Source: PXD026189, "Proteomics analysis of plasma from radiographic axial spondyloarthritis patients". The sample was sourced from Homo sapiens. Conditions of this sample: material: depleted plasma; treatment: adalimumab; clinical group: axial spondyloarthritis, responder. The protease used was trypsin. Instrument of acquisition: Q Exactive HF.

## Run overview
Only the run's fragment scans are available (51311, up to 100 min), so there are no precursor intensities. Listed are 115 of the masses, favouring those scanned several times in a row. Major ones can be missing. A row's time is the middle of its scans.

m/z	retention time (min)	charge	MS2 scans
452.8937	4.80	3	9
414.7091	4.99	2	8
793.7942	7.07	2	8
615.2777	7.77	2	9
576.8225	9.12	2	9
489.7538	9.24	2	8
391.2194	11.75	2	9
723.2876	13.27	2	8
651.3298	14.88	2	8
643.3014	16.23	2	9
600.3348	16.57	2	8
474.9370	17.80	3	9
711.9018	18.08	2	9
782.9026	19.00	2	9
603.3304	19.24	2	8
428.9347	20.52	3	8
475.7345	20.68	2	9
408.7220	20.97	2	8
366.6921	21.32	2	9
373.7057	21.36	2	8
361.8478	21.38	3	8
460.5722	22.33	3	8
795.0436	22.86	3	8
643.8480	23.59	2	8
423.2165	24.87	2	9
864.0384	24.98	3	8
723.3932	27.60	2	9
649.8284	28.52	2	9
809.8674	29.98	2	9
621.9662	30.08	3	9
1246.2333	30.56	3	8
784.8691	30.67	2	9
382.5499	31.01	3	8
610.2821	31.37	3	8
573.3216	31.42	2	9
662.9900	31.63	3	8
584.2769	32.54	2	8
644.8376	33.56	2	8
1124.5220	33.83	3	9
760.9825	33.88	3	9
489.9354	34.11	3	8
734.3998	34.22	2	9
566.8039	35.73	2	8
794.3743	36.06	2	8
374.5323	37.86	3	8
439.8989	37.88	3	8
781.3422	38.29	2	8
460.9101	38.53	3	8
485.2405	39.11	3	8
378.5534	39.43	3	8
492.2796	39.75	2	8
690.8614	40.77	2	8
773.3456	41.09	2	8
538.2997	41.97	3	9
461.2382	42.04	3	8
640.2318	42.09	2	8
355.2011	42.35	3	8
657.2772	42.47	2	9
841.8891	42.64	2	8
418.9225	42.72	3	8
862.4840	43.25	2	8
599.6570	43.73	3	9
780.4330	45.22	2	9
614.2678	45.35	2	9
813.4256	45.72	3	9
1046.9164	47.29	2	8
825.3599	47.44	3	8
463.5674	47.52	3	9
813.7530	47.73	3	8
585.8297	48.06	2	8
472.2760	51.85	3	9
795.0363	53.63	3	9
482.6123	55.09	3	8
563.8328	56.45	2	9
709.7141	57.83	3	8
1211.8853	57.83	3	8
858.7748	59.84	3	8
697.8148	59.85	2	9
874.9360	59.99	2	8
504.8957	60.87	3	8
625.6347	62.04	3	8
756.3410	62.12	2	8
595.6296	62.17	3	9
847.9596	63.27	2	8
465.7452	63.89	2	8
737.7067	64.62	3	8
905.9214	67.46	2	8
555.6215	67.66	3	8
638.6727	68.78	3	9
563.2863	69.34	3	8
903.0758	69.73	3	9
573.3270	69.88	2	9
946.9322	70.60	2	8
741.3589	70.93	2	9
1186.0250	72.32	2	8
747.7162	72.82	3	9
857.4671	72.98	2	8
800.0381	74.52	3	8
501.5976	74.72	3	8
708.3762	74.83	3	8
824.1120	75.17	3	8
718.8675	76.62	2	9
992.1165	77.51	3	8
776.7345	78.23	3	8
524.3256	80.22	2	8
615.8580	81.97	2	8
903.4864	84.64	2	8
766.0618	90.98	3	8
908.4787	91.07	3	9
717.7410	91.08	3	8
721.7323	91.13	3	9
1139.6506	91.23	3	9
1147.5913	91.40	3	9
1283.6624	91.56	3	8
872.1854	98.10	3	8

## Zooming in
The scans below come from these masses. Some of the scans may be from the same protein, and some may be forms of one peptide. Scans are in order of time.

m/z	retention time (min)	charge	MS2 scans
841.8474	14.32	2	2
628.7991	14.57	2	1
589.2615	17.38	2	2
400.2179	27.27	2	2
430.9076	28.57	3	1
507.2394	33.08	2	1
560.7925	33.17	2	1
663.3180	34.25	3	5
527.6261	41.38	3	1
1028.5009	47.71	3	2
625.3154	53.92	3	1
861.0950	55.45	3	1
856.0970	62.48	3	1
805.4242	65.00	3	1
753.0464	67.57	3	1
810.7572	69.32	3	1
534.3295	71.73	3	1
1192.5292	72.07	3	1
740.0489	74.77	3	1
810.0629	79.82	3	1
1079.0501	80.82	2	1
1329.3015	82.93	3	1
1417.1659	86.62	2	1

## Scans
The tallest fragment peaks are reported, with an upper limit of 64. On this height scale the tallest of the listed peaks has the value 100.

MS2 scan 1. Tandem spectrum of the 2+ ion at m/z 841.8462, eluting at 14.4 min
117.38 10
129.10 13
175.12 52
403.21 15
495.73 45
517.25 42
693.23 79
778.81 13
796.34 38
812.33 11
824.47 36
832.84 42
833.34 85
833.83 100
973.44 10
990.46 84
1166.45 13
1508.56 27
Peak identities:
  175.12 y1 +R
  403.21 y3 +PM
  517.25 y4 +N
  990.46 y8
  495.73 y8^2+
  693.23 b5
  1166.45 b9
  1508.56 b12 +NPM
  973.44 y8-17
  832.84 parent-18^2+
  833.34 parent-17^2+
  833.83 parent-17^2+ isotope
Call: KC[Carbamidomethyl]C[Carbamidomethyl]EDGMRENPMR, probability 90%

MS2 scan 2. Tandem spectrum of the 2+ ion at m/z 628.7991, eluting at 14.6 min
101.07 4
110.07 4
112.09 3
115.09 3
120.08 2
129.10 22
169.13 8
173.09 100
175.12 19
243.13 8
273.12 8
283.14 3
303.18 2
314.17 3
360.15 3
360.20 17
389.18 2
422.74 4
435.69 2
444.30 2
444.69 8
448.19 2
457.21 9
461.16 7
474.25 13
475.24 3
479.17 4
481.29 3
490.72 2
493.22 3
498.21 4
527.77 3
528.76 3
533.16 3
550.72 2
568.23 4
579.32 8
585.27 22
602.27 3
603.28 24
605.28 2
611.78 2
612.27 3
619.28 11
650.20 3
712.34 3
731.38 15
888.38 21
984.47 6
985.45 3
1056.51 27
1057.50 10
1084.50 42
Peak identities:
  173.09 y2 +PG
  984.47 y9
  585.27 y11^2+ +GQ
  273.12 b3 +SGQ
  360.15 b4 +S
  888.38 b8
  444.69 b8^2+
  493.22 b9^2+ +P
  1084.50 b10 +V
  435.69 b8-18^2+
  1056.51 a10
  481.29 int(RQPV)
  101.07 Imm-Q
  112.09 Imm-R-17
Call: SGQSEDRQPVPG, probability 98%

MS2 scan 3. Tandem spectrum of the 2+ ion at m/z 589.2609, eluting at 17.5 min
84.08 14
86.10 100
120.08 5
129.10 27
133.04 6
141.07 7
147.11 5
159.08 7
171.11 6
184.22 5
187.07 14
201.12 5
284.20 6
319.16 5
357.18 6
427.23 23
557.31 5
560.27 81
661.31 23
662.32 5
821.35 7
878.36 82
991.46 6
Peak identities:
  319.16 y3 +GKD
  560.27 y6 +PGS
  661.31 y7 +T
  821.35 y8 +C[Carbamidomethyl]
  878.36 y9 +G
  991.46 y10 +I
  187.07 b2 +AD
  357.18 b4 +IG
  159.08 a2
  171.11 int(IG)
  427.23 int(PGSGK)
  84.08 Imm-K-17
  86.10 Imm-L/I
  133.04 Imm-C(cam)
Call: ADIGC[Carbamidomethyl]TPGSGKD, probability 99%

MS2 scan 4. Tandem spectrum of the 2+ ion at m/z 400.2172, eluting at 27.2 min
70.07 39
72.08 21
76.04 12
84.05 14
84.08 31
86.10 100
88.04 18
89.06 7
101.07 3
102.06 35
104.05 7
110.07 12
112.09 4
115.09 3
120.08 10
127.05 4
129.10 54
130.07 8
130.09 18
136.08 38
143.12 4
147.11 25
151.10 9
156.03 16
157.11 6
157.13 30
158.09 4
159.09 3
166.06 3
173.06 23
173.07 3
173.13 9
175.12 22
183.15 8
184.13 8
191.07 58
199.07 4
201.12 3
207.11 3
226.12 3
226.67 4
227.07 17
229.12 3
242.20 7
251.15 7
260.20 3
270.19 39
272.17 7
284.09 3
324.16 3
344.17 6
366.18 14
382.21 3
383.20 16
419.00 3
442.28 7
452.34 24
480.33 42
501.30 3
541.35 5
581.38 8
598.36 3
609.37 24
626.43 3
Peak identities:
  76.04 y1 +G
  191.07 y2 +D
  270.19 b2 +RI
  480.33 b4 +PI
  609.37 b5 +E
  173.06 y2-18
  242.20 a2
  452.34 a4
  581.38 a5
  70.07 Imm-P
  84.05 Imm-E-18
  86.10 Imm-L/I
  88.04 Imm-D
  102.06 Imm-E
  112.09 Imm-R-17
Call: RIPIEDG, probability 90%

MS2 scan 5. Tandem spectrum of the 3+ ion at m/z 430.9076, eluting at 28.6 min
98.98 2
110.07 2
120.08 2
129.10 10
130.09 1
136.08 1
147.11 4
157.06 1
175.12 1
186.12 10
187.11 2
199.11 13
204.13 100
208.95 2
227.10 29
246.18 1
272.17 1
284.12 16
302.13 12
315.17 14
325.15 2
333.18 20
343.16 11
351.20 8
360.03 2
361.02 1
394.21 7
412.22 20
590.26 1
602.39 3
Peak identities:
  147.11 y1 +K
  246.18 y2 +V
  602.39 y6
  590.26 b5
  129.10 y1-18
  130.09 y1-17
  412.22 b4-18
Call: VKDSC[Carbamidomethyl]VGSLVVK, probability 90%

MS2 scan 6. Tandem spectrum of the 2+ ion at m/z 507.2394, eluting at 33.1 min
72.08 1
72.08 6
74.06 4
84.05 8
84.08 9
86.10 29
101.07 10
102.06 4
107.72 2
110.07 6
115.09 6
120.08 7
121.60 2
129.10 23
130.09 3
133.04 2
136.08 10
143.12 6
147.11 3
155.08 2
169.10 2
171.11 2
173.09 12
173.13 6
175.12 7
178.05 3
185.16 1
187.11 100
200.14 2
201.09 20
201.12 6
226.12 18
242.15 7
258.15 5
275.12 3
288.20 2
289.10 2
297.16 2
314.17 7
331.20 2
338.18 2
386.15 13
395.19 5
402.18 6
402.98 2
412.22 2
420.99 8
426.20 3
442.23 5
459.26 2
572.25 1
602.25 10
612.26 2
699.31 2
Peak identities:
  187.11 y2 +PA
  412.22 y4 +PQ
  572.25 y5 +C[Carbamidomethyl]
  201.09 b2 +AE
  314.17 b3 +L
  442.23 b4 +Q
  602.25 b5 +C[Carbamidomethyl]
  699.31 b6 +P
  169.10 y2-18
  297.16 y3-18
  395.19 y4-17
  173.09 a2
  226.12 int(PQ)
  242.15 int(LQ)
  289.10 int(QC[Carbamidomethyl])
  386.15 int(QC[Carbamidomethyl]P)
  402.18 int(LQC[Carbamidomethyl])
  84.05 Imm-E-18
  86.10 Imm-L/I
  101.07 Imm-Q
  102.06 Imm-E
  133.04 Imm-C(cam)
Call: AELQC[Carbamidomethyl]PQPA, probability 99%

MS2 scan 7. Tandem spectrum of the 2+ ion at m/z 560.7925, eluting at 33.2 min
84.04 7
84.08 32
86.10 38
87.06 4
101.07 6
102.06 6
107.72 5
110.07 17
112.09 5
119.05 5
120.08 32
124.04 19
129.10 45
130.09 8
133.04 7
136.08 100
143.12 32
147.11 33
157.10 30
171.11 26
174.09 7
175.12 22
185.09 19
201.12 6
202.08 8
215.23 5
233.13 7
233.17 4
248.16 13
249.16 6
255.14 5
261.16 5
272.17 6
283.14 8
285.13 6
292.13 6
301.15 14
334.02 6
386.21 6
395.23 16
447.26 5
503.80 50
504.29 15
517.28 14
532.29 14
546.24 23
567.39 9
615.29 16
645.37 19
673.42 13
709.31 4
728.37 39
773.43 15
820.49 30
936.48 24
Peak identities:
  147.11 y1 +K
  248.16 y2 +T
  395.23 y3 +F
  532.29 y4 +H
  645.37 y5 +I
  773.43 y6 +Q
  936.48 y7 +Y
  517.28 y8^2+ +P
  185.09 b2 +SP
  129.10 y1-18
  130.09 y1-17
  157.10 a2
  285.13 int(HF)
  292.13 int(YQ)
  84.04 Imm-Q-17
  84.08 Imm-K-17
  86.10 Imm-L/I
  101.07 Imm-Q
  110.07 Imm-H
  120.08 Imm-F
  136.08 Imm-Y
Call: SPYQIHFTK, probability 99%

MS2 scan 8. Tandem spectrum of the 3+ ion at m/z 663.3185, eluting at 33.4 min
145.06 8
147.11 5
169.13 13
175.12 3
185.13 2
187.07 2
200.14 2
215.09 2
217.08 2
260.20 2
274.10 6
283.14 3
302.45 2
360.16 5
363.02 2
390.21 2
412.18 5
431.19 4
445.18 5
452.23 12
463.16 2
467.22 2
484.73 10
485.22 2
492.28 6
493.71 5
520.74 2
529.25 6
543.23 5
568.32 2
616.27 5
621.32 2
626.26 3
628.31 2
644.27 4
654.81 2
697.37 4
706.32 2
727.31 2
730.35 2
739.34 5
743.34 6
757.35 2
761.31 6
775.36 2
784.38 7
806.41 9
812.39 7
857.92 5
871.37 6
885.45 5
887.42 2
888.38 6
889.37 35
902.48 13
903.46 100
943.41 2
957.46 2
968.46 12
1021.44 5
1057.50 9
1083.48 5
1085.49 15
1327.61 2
Peak identities:
  147.11 y1 +K
  260.20 y2 +L
  492.28 y4 +MT
  621.32 y5 +Q[Deamidated]
  806.41 y7 +GQ
  903.46 y8 +P
  452.23 y8^2+
  857.92 y15^2+
  145.06 b2 +SG
  274.10 b3 +Q[Deamidated]
  761.31 b7
  889.37 b8 +Q
  445.18 b8^2+
  493.71 b9^2+ +P
  1085.49 b10 +V
  885.45 y8-18
  187.07 int(GQ[Deamidated])
  217.08 int(Q[Deamidated]S)
  283.14 int(PGQ)
  412.18 int(PGQQ[Deamidated])
  644.27 int(PGQQ[Deamidated]MT)
Call: SGQ[Deamidated]SEDRQPVPGQQ[Deamidated]MTLK, probability 85% / SGQ[Deamidated]SEDRQPVPGQ[Deamidated]QMTLK, probability 15%

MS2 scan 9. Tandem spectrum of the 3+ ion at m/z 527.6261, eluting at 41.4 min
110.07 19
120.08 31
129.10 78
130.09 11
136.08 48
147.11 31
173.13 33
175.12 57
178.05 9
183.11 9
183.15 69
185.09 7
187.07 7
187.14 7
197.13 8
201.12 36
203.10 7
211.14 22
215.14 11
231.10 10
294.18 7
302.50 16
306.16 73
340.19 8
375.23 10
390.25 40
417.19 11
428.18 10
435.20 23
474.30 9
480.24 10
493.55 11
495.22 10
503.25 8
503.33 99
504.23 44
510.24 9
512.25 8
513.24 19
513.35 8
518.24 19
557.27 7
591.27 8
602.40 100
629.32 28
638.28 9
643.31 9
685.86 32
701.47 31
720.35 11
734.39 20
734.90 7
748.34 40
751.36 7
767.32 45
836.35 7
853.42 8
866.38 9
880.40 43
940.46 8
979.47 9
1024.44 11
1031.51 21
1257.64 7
Peak identities:
  147.11 y1 +K
  390.25 y3 +SR
  503.33 y4 +L
  602.40 y5 +V
  701.47 y6 +V
  1257.64 y12
  629.32 y12^2+
  685.86 y13^2+ +I
  734.39 y14^2+ +P
  211.14 b2 +IP
  751.36 b8
  880.40 b9 +E
  979.47 b10 +V
  129.10 y1-18
  130.09 y1-17
  183.15 a2
  340.19 int(PIE)
Call: IPIED[Dehydrated]GSGEVVLSRK, probability 35% / IPIEDGSGE[Dehydrated]VVLSRK, probability 25% / IPIE[Dehydrated]DGSGEVVLSRK, probability 15% / IPIEDGS[Dehydrated]GEVVLSRK, probability 15%

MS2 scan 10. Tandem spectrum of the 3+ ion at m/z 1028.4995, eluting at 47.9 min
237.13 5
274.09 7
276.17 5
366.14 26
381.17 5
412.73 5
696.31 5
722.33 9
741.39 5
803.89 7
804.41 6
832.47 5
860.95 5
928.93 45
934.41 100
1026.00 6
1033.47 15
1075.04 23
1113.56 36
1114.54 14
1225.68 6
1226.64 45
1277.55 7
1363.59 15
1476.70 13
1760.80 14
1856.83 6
Peak identities:
  276.17 y2 +TR
  722.33 y6
  934.41 y8 +PD
  1033.47 y9 +V
  1363.59 y12 +SDQ
  1476.70 y13 +L
  1856.83 y17
  928.93 y17^2+
  741.39 b7
  1113.56 b10 +KED
  1226.64 b11 +I
  1075.04 b20^2+
  1114.54 b21-18^2+
Call: LGREGVQ[Deamidated]KEDIPPADLSDQVPDTESETR picked at isotope +1, probability 90%

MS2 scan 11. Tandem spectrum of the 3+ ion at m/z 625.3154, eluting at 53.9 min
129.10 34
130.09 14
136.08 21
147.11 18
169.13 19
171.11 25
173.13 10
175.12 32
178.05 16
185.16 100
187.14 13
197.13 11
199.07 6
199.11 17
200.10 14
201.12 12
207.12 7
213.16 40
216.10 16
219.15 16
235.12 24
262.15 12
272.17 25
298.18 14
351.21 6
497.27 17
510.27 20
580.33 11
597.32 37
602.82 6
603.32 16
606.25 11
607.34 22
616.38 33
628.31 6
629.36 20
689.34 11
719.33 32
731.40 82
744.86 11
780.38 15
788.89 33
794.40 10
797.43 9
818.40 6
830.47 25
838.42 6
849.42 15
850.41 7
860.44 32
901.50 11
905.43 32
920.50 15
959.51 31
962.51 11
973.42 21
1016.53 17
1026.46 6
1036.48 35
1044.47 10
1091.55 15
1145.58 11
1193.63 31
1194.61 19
Peak identities:
  147.11 y1 +K
  616.38 y5
  731.40 y6 +D
  830.47 y7 +V
  901.50 y8 +A
  1016.53 y9 +D
  1145.58 y10 +E
  689.34 y12^2+ +MT
  788.89 y14^2+ +AQ
  838.42 y15^2+ +V
  199.11 b2 +TP
  298.18 b3 +V
  497.27 b5 +AQ
  628.31 b6 +M
  973.42 b9 +TED
  1044.47 b10 +A
  129.10 y1-18
  130.09 y1-17
  744.86 y13-17^2+
  780.38 y14-17^2+
  1026.46 b10-18
  171.11 a2
Call: TPVAQMTEDAVDAERLK, probability 99%

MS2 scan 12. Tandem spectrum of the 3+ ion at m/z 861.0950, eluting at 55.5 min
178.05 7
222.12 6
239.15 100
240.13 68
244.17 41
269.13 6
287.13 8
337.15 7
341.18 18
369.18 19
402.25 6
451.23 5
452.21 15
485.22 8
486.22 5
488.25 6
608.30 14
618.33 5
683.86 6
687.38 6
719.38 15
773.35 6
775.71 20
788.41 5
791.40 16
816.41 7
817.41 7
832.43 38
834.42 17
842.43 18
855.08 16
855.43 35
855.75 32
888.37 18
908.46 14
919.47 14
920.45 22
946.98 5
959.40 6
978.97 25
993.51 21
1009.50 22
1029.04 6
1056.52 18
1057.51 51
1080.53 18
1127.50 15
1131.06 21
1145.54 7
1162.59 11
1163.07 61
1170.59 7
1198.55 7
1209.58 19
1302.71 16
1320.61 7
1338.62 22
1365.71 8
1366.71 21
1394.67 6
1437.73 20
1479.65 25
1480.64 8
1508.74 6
Peak identities:
  402.25 y4
  791.40 y7 +EM[Oxidation]I
  920.45 y8 +Q[Deamidated]
  1057.51 y9 +H
  1170.59 y10 +I
  1366.71 y12 +PV
  683.86 y12^2+
  1437.73 y13 +A
  719.38 y13^2+
  978.97 y17^2+
  1163.07 y21^2+
  775.71 y21^3+
  993.51 y9-64
  1302.71 y12-64
  687.38 y13-64^2+
  1131.06 y21-64^2+
  239.15 b2-18
  240.13 b2-17
  451.23 b4-18
  452.21 b4-17
  608.30 b6-17
  1127.50 b10-17
  1198.55 b11-17
  1394.67 b13-17
  855.08 parent-18^3+
  855.43 parent-17^3+
  341.18 int(KPD)
  369.18 int(PDGV)
Call: QKPDGVFQEDAPVIHQ[Deamidated]EM[Oxidation]IGGLR, probability 90%

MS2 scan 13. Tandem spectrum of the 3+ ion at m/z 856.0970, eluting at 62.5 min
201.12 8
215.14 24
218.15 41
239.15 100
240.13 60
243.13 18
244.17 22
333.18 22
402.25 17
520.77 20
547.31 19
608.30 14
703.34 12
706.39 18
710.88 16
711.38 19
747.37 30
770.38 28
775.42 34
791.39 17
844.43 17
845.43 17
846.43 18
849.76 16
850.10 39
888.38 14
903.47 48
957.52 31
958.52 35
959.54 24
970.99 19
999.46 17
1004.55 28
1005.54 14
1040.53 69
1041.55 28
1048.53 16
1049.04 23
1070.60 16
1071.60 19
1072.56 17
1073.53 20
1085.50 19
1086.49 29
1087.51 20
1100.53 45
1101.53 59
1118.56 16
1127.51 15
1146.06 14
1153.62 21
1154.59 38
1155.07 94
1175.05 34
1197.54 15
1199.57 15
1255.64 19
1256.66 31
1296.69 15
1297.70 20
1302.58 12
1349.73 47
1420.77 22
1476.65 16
Peak identities:
  402.25 y4
  775.42 y7 +EMI
  903.47 y8 +Q
  1040.53 y9 +H
  520.77 y9^2+
  1153.62 y10 +I
  1349.73 y12 +PV
  1420.77 y13 +A
  710.88 y13^2+
  970.99 y17^2+
  1049.04 y19^2+ +GV
  1155.07 y21^2+ +PD
  770.38 y21^3+
  1146.06 y21-18^2+
  239.15 b2-18
  240.13 b2-17
  608.30 b6-17
  1127.51 b10-18
  1073.53 b19-18^2+
  849.76 parent-18^3+
  850.10 parent-17^3+
  711.38 y13^2+ isotope
Call: QKPDGVFQ[Deamidated]EDAPVIHQEMIGGLR picked at isotope +1, probability 70% / Q[Deamidated]KPDGVFQEDAPVIHQEMIGGLR picked at isotope +1, probability 20%

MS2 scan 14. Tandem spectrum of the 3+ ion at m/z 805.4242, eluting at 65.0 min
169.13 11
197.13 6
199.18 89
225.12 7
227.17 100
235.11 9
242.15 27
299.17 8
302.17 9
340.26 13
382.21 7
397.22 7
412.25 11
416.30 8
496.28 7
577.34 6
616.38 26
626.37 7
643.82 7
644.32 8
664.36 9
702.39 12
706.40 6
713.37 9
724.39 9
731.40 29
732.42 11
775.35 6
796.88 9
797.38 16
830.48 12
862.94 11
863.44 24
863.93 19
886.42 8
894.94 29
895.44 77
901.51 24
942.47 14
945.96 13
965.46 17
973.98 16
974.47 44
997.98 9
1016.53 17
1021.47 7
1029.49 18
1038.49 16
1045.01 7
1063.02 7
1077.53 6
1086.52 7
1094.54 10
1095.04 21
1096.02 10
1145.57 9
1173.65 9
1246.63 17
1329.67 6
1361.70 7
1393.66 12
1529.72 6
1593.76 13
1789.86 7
Peak identities: no ion series assigned
Call: none found

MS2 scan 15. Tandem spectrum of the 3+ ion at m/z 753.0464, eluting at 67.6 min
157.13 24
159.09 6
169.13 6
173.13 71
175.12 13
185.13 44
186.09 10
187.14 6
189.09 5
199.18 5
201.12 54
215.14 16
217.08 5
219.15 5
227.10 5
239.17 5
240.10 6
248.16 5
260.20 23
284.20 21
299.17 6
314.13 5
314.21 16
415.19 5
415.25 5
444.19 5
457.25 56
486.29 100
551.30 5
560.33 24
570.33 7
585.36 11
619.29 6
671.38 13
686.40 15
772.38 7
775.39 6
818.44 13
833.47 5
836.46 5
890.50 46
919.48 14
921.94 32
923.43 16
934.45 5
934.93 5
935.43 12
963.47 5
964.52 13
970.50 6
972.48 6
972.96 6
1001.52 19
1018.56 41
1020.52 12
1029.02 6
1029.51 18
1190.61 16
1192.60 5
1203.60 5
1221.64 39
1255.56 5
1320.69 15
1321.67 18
Peak identities:
  175.12 y1 +R
  457.25 y4 +PAN
  570.33 y5 +I
  671.38 y6 +T
  818.44 y7 +F
  919.48 y8 +T
  1018.56 y9 +V
  1190.61 y11 +GN[Deamidated]
  1321.67 y12 +M
  921.94 y17^2+
  972.48 y18^2+ +T
  1029.02 y19^2+ +L
  201.12 b2 +TV
  314.21 b3 +L
  415.25 b4 +T
  1001.52 y9-17
  963.47 y18-18^2+
  173.13 a2
  186.09 int(AN)
  187.14 int(LT-28)
  189.09 int(TN[Deamidated]-28)
  215.14 int(LT)
  217.08 int(TN[Deamidated])
Call: TVLTPATN[Deamidated]HMGN[Deamidated]VTFTIPANR, probability 90%

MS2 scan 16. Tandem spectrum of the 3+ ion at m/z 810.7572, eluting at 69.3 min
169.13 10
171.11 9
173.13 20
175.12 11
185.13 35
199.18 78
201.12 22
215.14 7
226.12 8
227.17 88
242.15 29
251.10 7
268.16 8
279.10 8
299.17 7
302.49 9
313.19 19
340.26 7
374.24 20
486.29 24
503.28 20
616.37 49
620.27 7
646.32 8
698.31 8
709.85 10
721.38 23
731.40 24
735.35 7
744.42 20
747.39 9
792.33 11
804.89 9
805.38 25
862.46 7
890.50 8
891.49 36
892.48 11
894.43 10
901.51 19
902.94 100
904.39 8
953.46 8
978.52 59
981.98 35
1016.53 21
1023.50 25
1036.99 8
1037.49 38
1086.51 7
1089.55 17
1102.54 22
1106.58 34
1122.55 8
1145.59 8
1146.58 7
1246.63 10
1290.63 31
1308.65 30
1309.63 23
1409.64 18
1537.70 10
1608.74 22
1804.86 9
Against scan 11, the neutral mass is about 556.33 Da heavier. The peaks in common include that scan's y5, y6, y8, y9 and y10.
Peak identities:
  616.37 y5
  731.40 y6 +D
  901.51 y8 +AV
  1016.53 y9 +D
  1145.59 y10 +E
  1246.63 y11 +T
  1409.64 y12 +M[Dioxidation]
  1537.70 y13 +Q
  1608.74 y14 +A
  804.89 y14^2+
  1804.86 y16 +PV
  902.94 y16^2+
  953.46 y17^2+ +T
  981.98 y18^2+ +G
  1102.54 y20^2+ +LQ
  227.17 b2 +IL
  340.26 b3 +L
  894.43 y16-17^2+
  1036.99 y19-18^2+
  1037.49 y19-17^2+
  199.18 a2
  171.11 int(VA)
  242.15 int(LQ)
  268.16 int(PVA)
Call: ILLQGTPVAQM[Dioxidation]TEDAVDAERLK, probability 90%

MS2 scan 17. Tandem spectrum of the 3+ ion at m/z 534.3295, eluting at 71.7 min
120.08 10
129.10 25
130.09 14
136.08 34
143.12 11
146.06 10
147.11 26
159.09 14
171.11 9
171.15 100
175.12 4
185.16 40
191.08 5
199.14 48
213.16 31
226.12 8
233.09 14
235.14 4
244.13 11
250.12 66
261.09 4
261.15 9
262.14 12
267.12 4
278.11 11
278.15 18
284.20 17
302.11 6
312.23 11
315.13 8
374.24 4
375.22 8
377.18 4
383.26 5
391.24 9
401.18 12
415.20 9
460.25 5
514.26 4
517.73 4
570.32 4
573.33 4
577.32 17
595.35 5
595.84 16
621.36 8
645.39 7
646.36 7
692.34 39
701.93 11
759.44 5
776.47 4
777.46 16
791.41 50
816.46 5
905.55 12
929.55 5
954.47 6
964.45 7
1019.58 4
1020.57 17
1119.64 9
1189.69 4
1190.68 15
Peak identities:
  147.11 y1 +K
  262.14 y2 +N[Deamidated]
  375.22 y3 +L
  621.36 y5 +FV
  777.46 y7 +GV
  905.55 y8 +K
  1020.57 y9 +D
  1119.64 y10 +V
  1190.68 y11 +A
  595.84 y11^2+
  645.39 y12^2+ +V
  701.93 y13^2+ +L
  199.14 b2 +VV
  312.23 b3 +L
  129.10 y1-18
  130.09 y1-17
  244.13 y2-18
  171.15 a2
  284.20 int(LVA)
  383.26 int(VLVA)
  120.08 Imm-F
Call: VVLVAVDKGVFVLN[Deamidated]K, probability 95%

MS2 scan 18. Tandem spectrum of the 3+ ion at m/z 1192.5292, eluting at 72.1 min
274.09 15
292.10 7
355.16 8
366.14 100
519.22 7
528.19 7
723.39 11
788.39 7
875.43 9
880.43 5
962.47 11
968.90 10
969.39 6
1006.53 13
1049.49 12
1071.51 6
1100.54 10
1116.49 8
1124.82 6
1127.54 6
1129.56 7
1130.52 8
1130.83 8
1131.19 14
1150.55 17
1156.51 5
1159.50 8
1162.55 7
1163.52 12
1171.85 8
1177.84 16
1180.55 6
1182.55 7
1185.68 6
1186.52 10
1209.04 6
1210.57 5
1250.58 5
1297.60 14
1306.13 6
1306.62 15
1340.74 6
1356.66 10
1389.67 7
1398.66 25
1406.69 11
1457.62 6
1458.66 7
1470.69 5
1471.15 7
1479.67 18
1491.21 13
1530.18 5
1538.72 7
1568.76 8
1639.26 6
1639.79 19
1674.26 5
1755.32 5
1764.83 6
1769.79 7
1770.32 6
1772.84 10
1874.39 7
Peak identities:
  788.39 y7
  875.43 y8 +S
  962.47 y9 +S
  1049.49 y10 +S
  1150.55 y11 +T
  1297.60 y12 +F
  1398.66 y13 +T
  1568.76 y15 +GL
  1639.79 y16 +A
  1209.04 y23^2+
  1479.67 y29^2+
  1530.18 y30^2+ +T
  1159.50 b12
  968.90 b19^2+
  1471.15 y29-17^2+
  1186.52 parent-18^3+
Call: ADIGC[Carbamidomethyl]TPGSGKDYAGVFSDAGLTFTSSSGQQTAQR + a potassium ion in place of a proton (+37.956 Da) (site open), probability 40%

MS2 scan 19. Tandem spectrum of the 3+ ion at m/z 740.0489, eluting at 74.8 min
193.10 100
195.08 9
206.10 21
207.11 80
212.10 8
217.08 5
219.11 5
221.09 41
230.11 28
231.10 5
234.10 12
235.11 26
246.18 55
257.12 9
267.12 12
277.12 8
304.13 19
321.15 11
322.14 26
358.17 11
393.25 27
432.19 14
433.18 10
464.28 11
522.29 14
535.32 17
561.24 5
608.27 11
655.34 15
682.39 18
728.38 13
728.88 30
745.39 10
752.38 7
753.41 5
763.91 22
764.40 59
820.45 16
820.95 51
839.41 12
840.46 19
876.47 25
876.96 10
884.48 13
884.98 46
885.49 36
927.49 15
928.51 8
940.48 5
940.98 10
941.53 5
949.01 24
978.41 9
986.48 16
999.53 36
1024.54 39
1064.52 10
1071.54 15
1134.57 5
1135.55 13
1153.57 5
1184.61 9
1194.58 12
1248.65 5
Peak identities:
  246.18 y2 +VK
  393.25 y3 +F
  464.28 y4 +A
  535.32 y5 +A
  682.39 y6 +F
  840.46 y8 +SA
  927.49 y9 +S
  1024.54 y10 +P
  1153.57 y11 +Q[Deamidated]
  655.34 y12^2+ +R
  728.88 y13^2+ +F
  764.40 y14^2+ +A
  820.95 y15^2+ +L
  884.98 y16^2+ +Q
  949.01 y17^2+ +Q
  999.53 y18^2+ +T
  221.09 b2 +GY
  322.14 b3 +T
  1194.58 b10
  876.47 y16-17^2+
  940.48 y17-17^2+
  304.13 b3-18
  432.19 b4-18
  433.18 b4-17
  561.24 b5-17
  193.10 a2
  212.10 int(TQ-18)
  219.11 int(AF)
  230.11 int(TQ)
  257.12 int(QQ)
  358.17 int(TQQ)
  940.98 y17-17^2+ isotope
Call: GYTQQLAFRQ[Deamidated]PSSAFAAFVK, probability 90% / GYTQQ[Deamidated]LAFRQPSSAFAAFVK, probability 5%

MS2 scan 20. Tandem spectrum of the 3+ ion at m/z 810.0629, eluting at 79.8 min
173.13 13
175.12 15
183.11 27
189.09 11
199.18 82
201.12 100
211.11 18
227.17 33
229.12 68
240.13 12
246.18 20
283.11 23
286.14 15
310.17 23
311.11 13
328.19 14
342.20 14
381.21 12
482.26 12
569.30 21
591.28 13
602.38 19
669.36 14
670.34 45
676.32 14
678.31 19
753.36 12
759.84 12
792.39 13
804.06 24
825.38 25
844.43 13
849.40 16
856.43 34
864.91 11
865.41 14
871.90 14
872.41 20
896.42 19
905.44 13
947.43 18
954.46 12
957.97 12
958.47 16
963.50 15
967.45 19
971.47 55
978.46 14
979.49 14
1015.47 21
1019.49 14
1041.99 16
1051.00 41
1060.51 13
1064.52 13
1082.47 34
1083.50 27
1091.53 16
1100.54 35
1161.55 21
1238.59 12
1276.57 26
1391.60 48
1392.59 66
Peak identities:
  246.18 y2 +VK
  173.13 y3^2+ +V
  602.38 y6 +GSL
  864.91 y15^2+
  957.97 y17^2+ +SV
  1015.47 y18^2+ +D
  1051.00 y19^2+ +A
  1100.54 y20^2+ +V
  229.12 b2 +EV
  328.19 b3 +V
  905.44 y16-18^2+
  1041.99 y19-18^2+
  1091.53 y20-18^2+
  211.11 b2-18
  310.17 b3-18
  381.21 b4-18
  1083.50 b20-17^2+
  201.12 a2
  804.06 parent-18^3+
  286.14 int(VAD)
  865.41 y15^2+ isotope
  958.47 y17^2+ isotope
Call: EVVADSVWVDVKDSC[Carbamidomethyl]VGSLVVK and a calcium ion in place of two protons (+37.947 Da), position not fixed by the fragments, probability 40%

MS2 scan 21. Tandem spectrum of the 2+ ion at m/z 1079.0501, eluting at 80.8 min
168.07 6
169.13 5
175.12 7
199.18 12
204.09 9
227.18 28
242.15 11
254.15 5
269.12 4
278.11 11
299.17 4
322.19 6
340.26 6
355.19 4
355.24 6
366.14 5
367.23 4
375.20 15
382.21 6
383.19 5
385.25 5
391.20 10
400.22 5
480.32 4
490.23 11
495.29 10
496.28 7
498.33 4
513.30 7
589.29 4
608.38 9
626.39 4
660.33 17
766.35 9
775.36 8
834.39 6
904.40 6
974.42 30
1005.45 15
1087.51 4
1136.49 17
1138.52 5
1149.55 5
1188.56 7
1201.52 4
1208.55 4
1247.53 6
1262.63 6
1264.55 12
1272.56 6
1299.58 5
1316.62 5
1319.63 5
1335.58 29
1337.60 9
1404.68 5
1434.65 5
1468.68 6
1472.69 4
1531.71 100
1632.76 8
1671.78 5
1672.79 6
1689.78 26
Against scan 16, the neutral mass is about 273.16 Da lighter. The peaks in common include scan 16's b2 and b3. Moved by the same mass, divided by the ion's charge: scan 16's y12 to 1136.49 (y10 here), y13 to 1264.55 (y11 here), y14 to 1335.58 (y12 here), y16 to 1531.71 (y14 here), y16^2+ to 766.35 (y14^2+ here).
Peak identities:
  175.12 y1 +R
  375.20 y3 +AE
  490.23 y4 +D
  589.29 y5 +V
  660.33 y6 +A
  775.36 y7 +D
  904.40 y8 +E
  1005.45 y9 +T
  1136.49 y10 +M
  1264.55 y11 +Q
  1335.58 y12 +A
  1434.65 y13 +V
  1531.71 y14 +P
  766.35 y14^2+
  1632.76 y15 +T
  1689.78 y16 +G
  227.18 b2 +IL
  340.26 b3 +L
  626.39 b6 +QGT
  1247.53 y11-17
  1671.78 y16-18
  608.38 b6-18
  199.18 a2
  242.15 int(LQ)
  299.17 int(LQG)
  400.22 int(LQGT)
  1672.79 y16-18 isotope
Call: ILLQGTPVAQMTEDAVDAER, probability 99%

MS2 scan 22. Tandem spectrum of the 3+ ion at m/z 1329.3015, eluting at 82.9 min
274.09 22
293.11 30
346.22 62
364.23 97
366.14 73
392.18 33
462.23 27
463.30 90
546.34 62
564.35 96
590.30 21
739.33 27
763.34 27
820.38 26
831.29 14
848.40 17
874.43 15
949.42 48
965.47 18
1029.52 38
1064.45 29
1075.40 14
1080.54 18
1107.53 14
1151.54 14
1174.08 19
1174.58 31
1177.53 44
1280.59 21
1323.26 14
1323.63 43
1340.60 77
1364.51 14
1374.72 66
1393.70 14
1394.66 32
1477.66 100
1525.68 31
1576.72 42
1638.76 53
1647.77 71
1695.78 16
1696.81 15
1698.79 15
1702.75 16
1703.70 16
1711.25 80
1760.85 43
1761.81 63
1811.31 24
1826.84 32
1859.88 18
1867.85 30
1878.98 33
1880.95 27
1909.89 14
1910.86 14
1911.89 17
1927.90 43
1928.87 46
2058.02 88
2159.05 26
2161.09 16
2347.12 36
Peak identities:
  462.23 y3 +WEK
  590.30 y4 +Q
  820.38 y6 +TE
  949.42 y7 +E
  1064.45 y8 +D
  1177.53 y9 +L
  1340.60 y10 +Y
  1477.66 y11 +H
  739.33 y11^2+
  1576.72 y12 +V
  1647.77 y13 +A
  1760.85 y14 +I
  2058.02 y17 +PTV
  1029.52 y17^2+
  2159.05 y18 +T
  2347.12 y20 +GM
  1174.08 y20^2+
  1711.25 y30^2+
  1761.81 y31^2+ +T
  1811.31 y32^2+ +V
  1867.85 y33^2+ +I
  364.23 b3 +HLI
  463.30 b4 +V
  564.35 b5 +T
  965.47 b9
  1151.54 b11 +GE
  1280.59 b12 +Q[Deamidated]
  1525.68 b14 +NM
  763.34 b14^2+
  1638.76 b15 +I
  1695.78 b16 +G
  848.40 b16^2+
  1826.84 b17 +M
  1927.90 b18 +T
  1702.75 y30-17^2+
  346.22 b3-18
  546.34 b5-18
  1909.89 b18-18
  1910.86 b18-17
  392.18 int(YLD)
  1174.58 y20^2+ isotope
Call: HLIVTPSGC[Carbamidomethyl]GEQ[Deamidated]NMIGMTPTVIAVHYLDETEQWEK picked at isotope +1, probability 80% / HLIVTPSGC[Carbamidomethyl]GEQN[Deamidated]MIGMTPTVIAVHYLDETEQWEK picked at isotope +1, probability 5%

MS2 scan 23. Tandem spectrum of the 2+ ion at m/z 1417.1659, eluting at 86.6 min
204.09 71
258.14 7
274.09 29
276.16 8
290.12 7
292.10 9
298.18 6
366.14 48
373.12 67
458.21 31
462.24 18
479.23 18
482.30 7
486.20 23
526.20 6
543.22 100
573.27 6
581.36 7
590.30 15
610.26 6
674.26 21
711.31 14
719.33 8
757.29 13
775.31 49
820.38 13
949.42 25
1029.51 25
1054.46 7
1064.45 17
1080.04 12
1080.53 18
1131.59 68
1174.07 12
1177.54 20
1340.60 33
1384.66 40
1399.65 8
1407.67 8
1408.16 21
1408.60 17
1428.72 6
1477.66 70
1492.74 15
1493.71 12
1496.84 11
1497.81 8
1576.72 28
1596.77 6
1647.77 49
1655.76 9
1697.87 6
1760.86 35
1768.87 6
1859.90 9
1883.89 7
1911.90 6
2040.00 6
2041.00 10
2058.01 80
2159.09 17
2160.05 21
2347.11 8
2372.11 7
Peak identities:
  276.16 y2 +EK
  462.24 y3 +W
  590.30 y4 +Q
  719.33 y5 +E
  820.38 y6 +T
  949.42 y7 +E
  1064.45 y8 +D
  1177.54 y9 +L
  1340.60 y10 +Y
  1477.66 y11 +H
  1576.72 y12 +V
  1647.77 y13 +A
  1760.86 y14 +I
  1859.90 y15 +V
  2058.01 y17 +PT
  1029.51 y17^2+
  2159.09 y18 +T
  1080.04 y18^2+
  2347.11 y20 +GM
  1174.07 y20^2+
  2372.11 b21
  258.14 y2-18
  573.27 y4-17
  2040.00 y17-18
  2041.00 y17-17
  1408.16 parent-18^2+
  290.12 int(GMT)
  298.18 int(PTV)
  482.30 int(PTVIA)
  581.36 int(PTVIAV)
Call: QNMIGMTPTVIAVHYLDETEQWEK, probability 90%

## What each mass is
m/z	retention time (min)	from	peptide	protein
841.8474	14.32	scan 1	KC[Carbamidomethyl]C[Carbamidomethyl]EDGMRENPMR	C3
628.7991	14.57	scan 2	SGQSEDRQPVPG	C3
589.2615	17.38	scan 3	ADIGC[Carbamidomethyl]TPGSGKD	C3
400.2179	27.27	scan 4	RIPIEDG	C3
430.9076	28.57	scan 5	VKDSC[Carbamidomethyl]VGSLVVK	C3
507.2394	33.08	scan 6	AELQC[Carbamidomethyl]PQPA	C3
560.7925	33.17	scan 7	SPYQIHFTK	C3
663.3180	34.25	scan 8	SGQ[Deamidated]SEDRQPVPGQQ[Deamidated]MTLK (site uncertain)	C3
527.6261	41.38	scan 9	IPIED[Dehydrated]GSGEVVLSRK (site uncertain)	C3
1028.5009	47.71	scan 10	LGREGVQ[Deamidated]KEDIPPADLSDQVPDTESETR picked at isotope +1	C3
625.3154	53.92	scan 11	TPVAQMTEDAVDAERLK	C3
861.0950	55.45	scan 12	QKPDGVFQEDAPVIHQ[Deamidated]EM[Oxidation]IGGLR	C3
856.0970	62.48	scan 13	QKPDGVFQ[Deamidated]EDAPVIHQEMIGGLR picked at isotope +1 (uncertain)	C3
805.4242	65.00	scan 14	unknown	-
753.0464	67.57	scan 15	TVLTPATN[Deamidated]HMGN[Deamidated]VTFTIPANR	C3
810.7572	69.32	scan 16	ILLQGTPVAQM[Dioxidation]TEDAVDAERLK	C3
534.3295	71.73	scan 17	VVLVAVDKGVFVLN[Deamidated]K	C3
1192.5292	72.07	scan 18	ADIGC[Carbamidomethyl]TPGSGKDYAGVFSDAGLTFTSSSGQQTAQR, carrying a potassium ion in place of a proton (+37.956 Da) at an undetermined site (only a guess)	C3, if the peptide is right
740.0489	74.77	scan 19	GYTQQLAFRQ[Deamidated]PSSAFAAFVK (site uncertain)	C3
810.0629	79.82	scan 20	EVVADSVWVDVKDSC[Carbamidomethyl]VGSLVVK plus a calcium ion in place of two protons (+37.947 Da), site not determined (only a guess)	C3, if the peptide is right
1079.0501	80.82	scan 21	ILLQGTPVAQMTEDAVDAER	C3
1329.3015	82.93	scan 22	HLIVTPSGC[Carbamidomethyl]GEQ[Deamidated]NMIGMTPTVIAVHYLDETEQWEK picked at isotope +1 (uncertain)	C3
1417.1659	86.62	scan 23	QNMIGMTPTVIAVHYLDETEQWEK	C3

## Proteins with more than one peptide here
- Scans 1, 2, 3, 4, 5, 6, 7, 8, 9, 10, 11, 12, 13, 15, 16, 17, 19, 21, 22 and 23: 19 peptides of Complement C3 (C3, P01024). These scans cover residues 74-94, 290-305, 351-359, 555-584, 593-607, 623-634, 658-666, 692-704, 952-1036, 1052-1071 and 1112-1134 of its 1663 residues. Scans 18 and 20 may belong here too.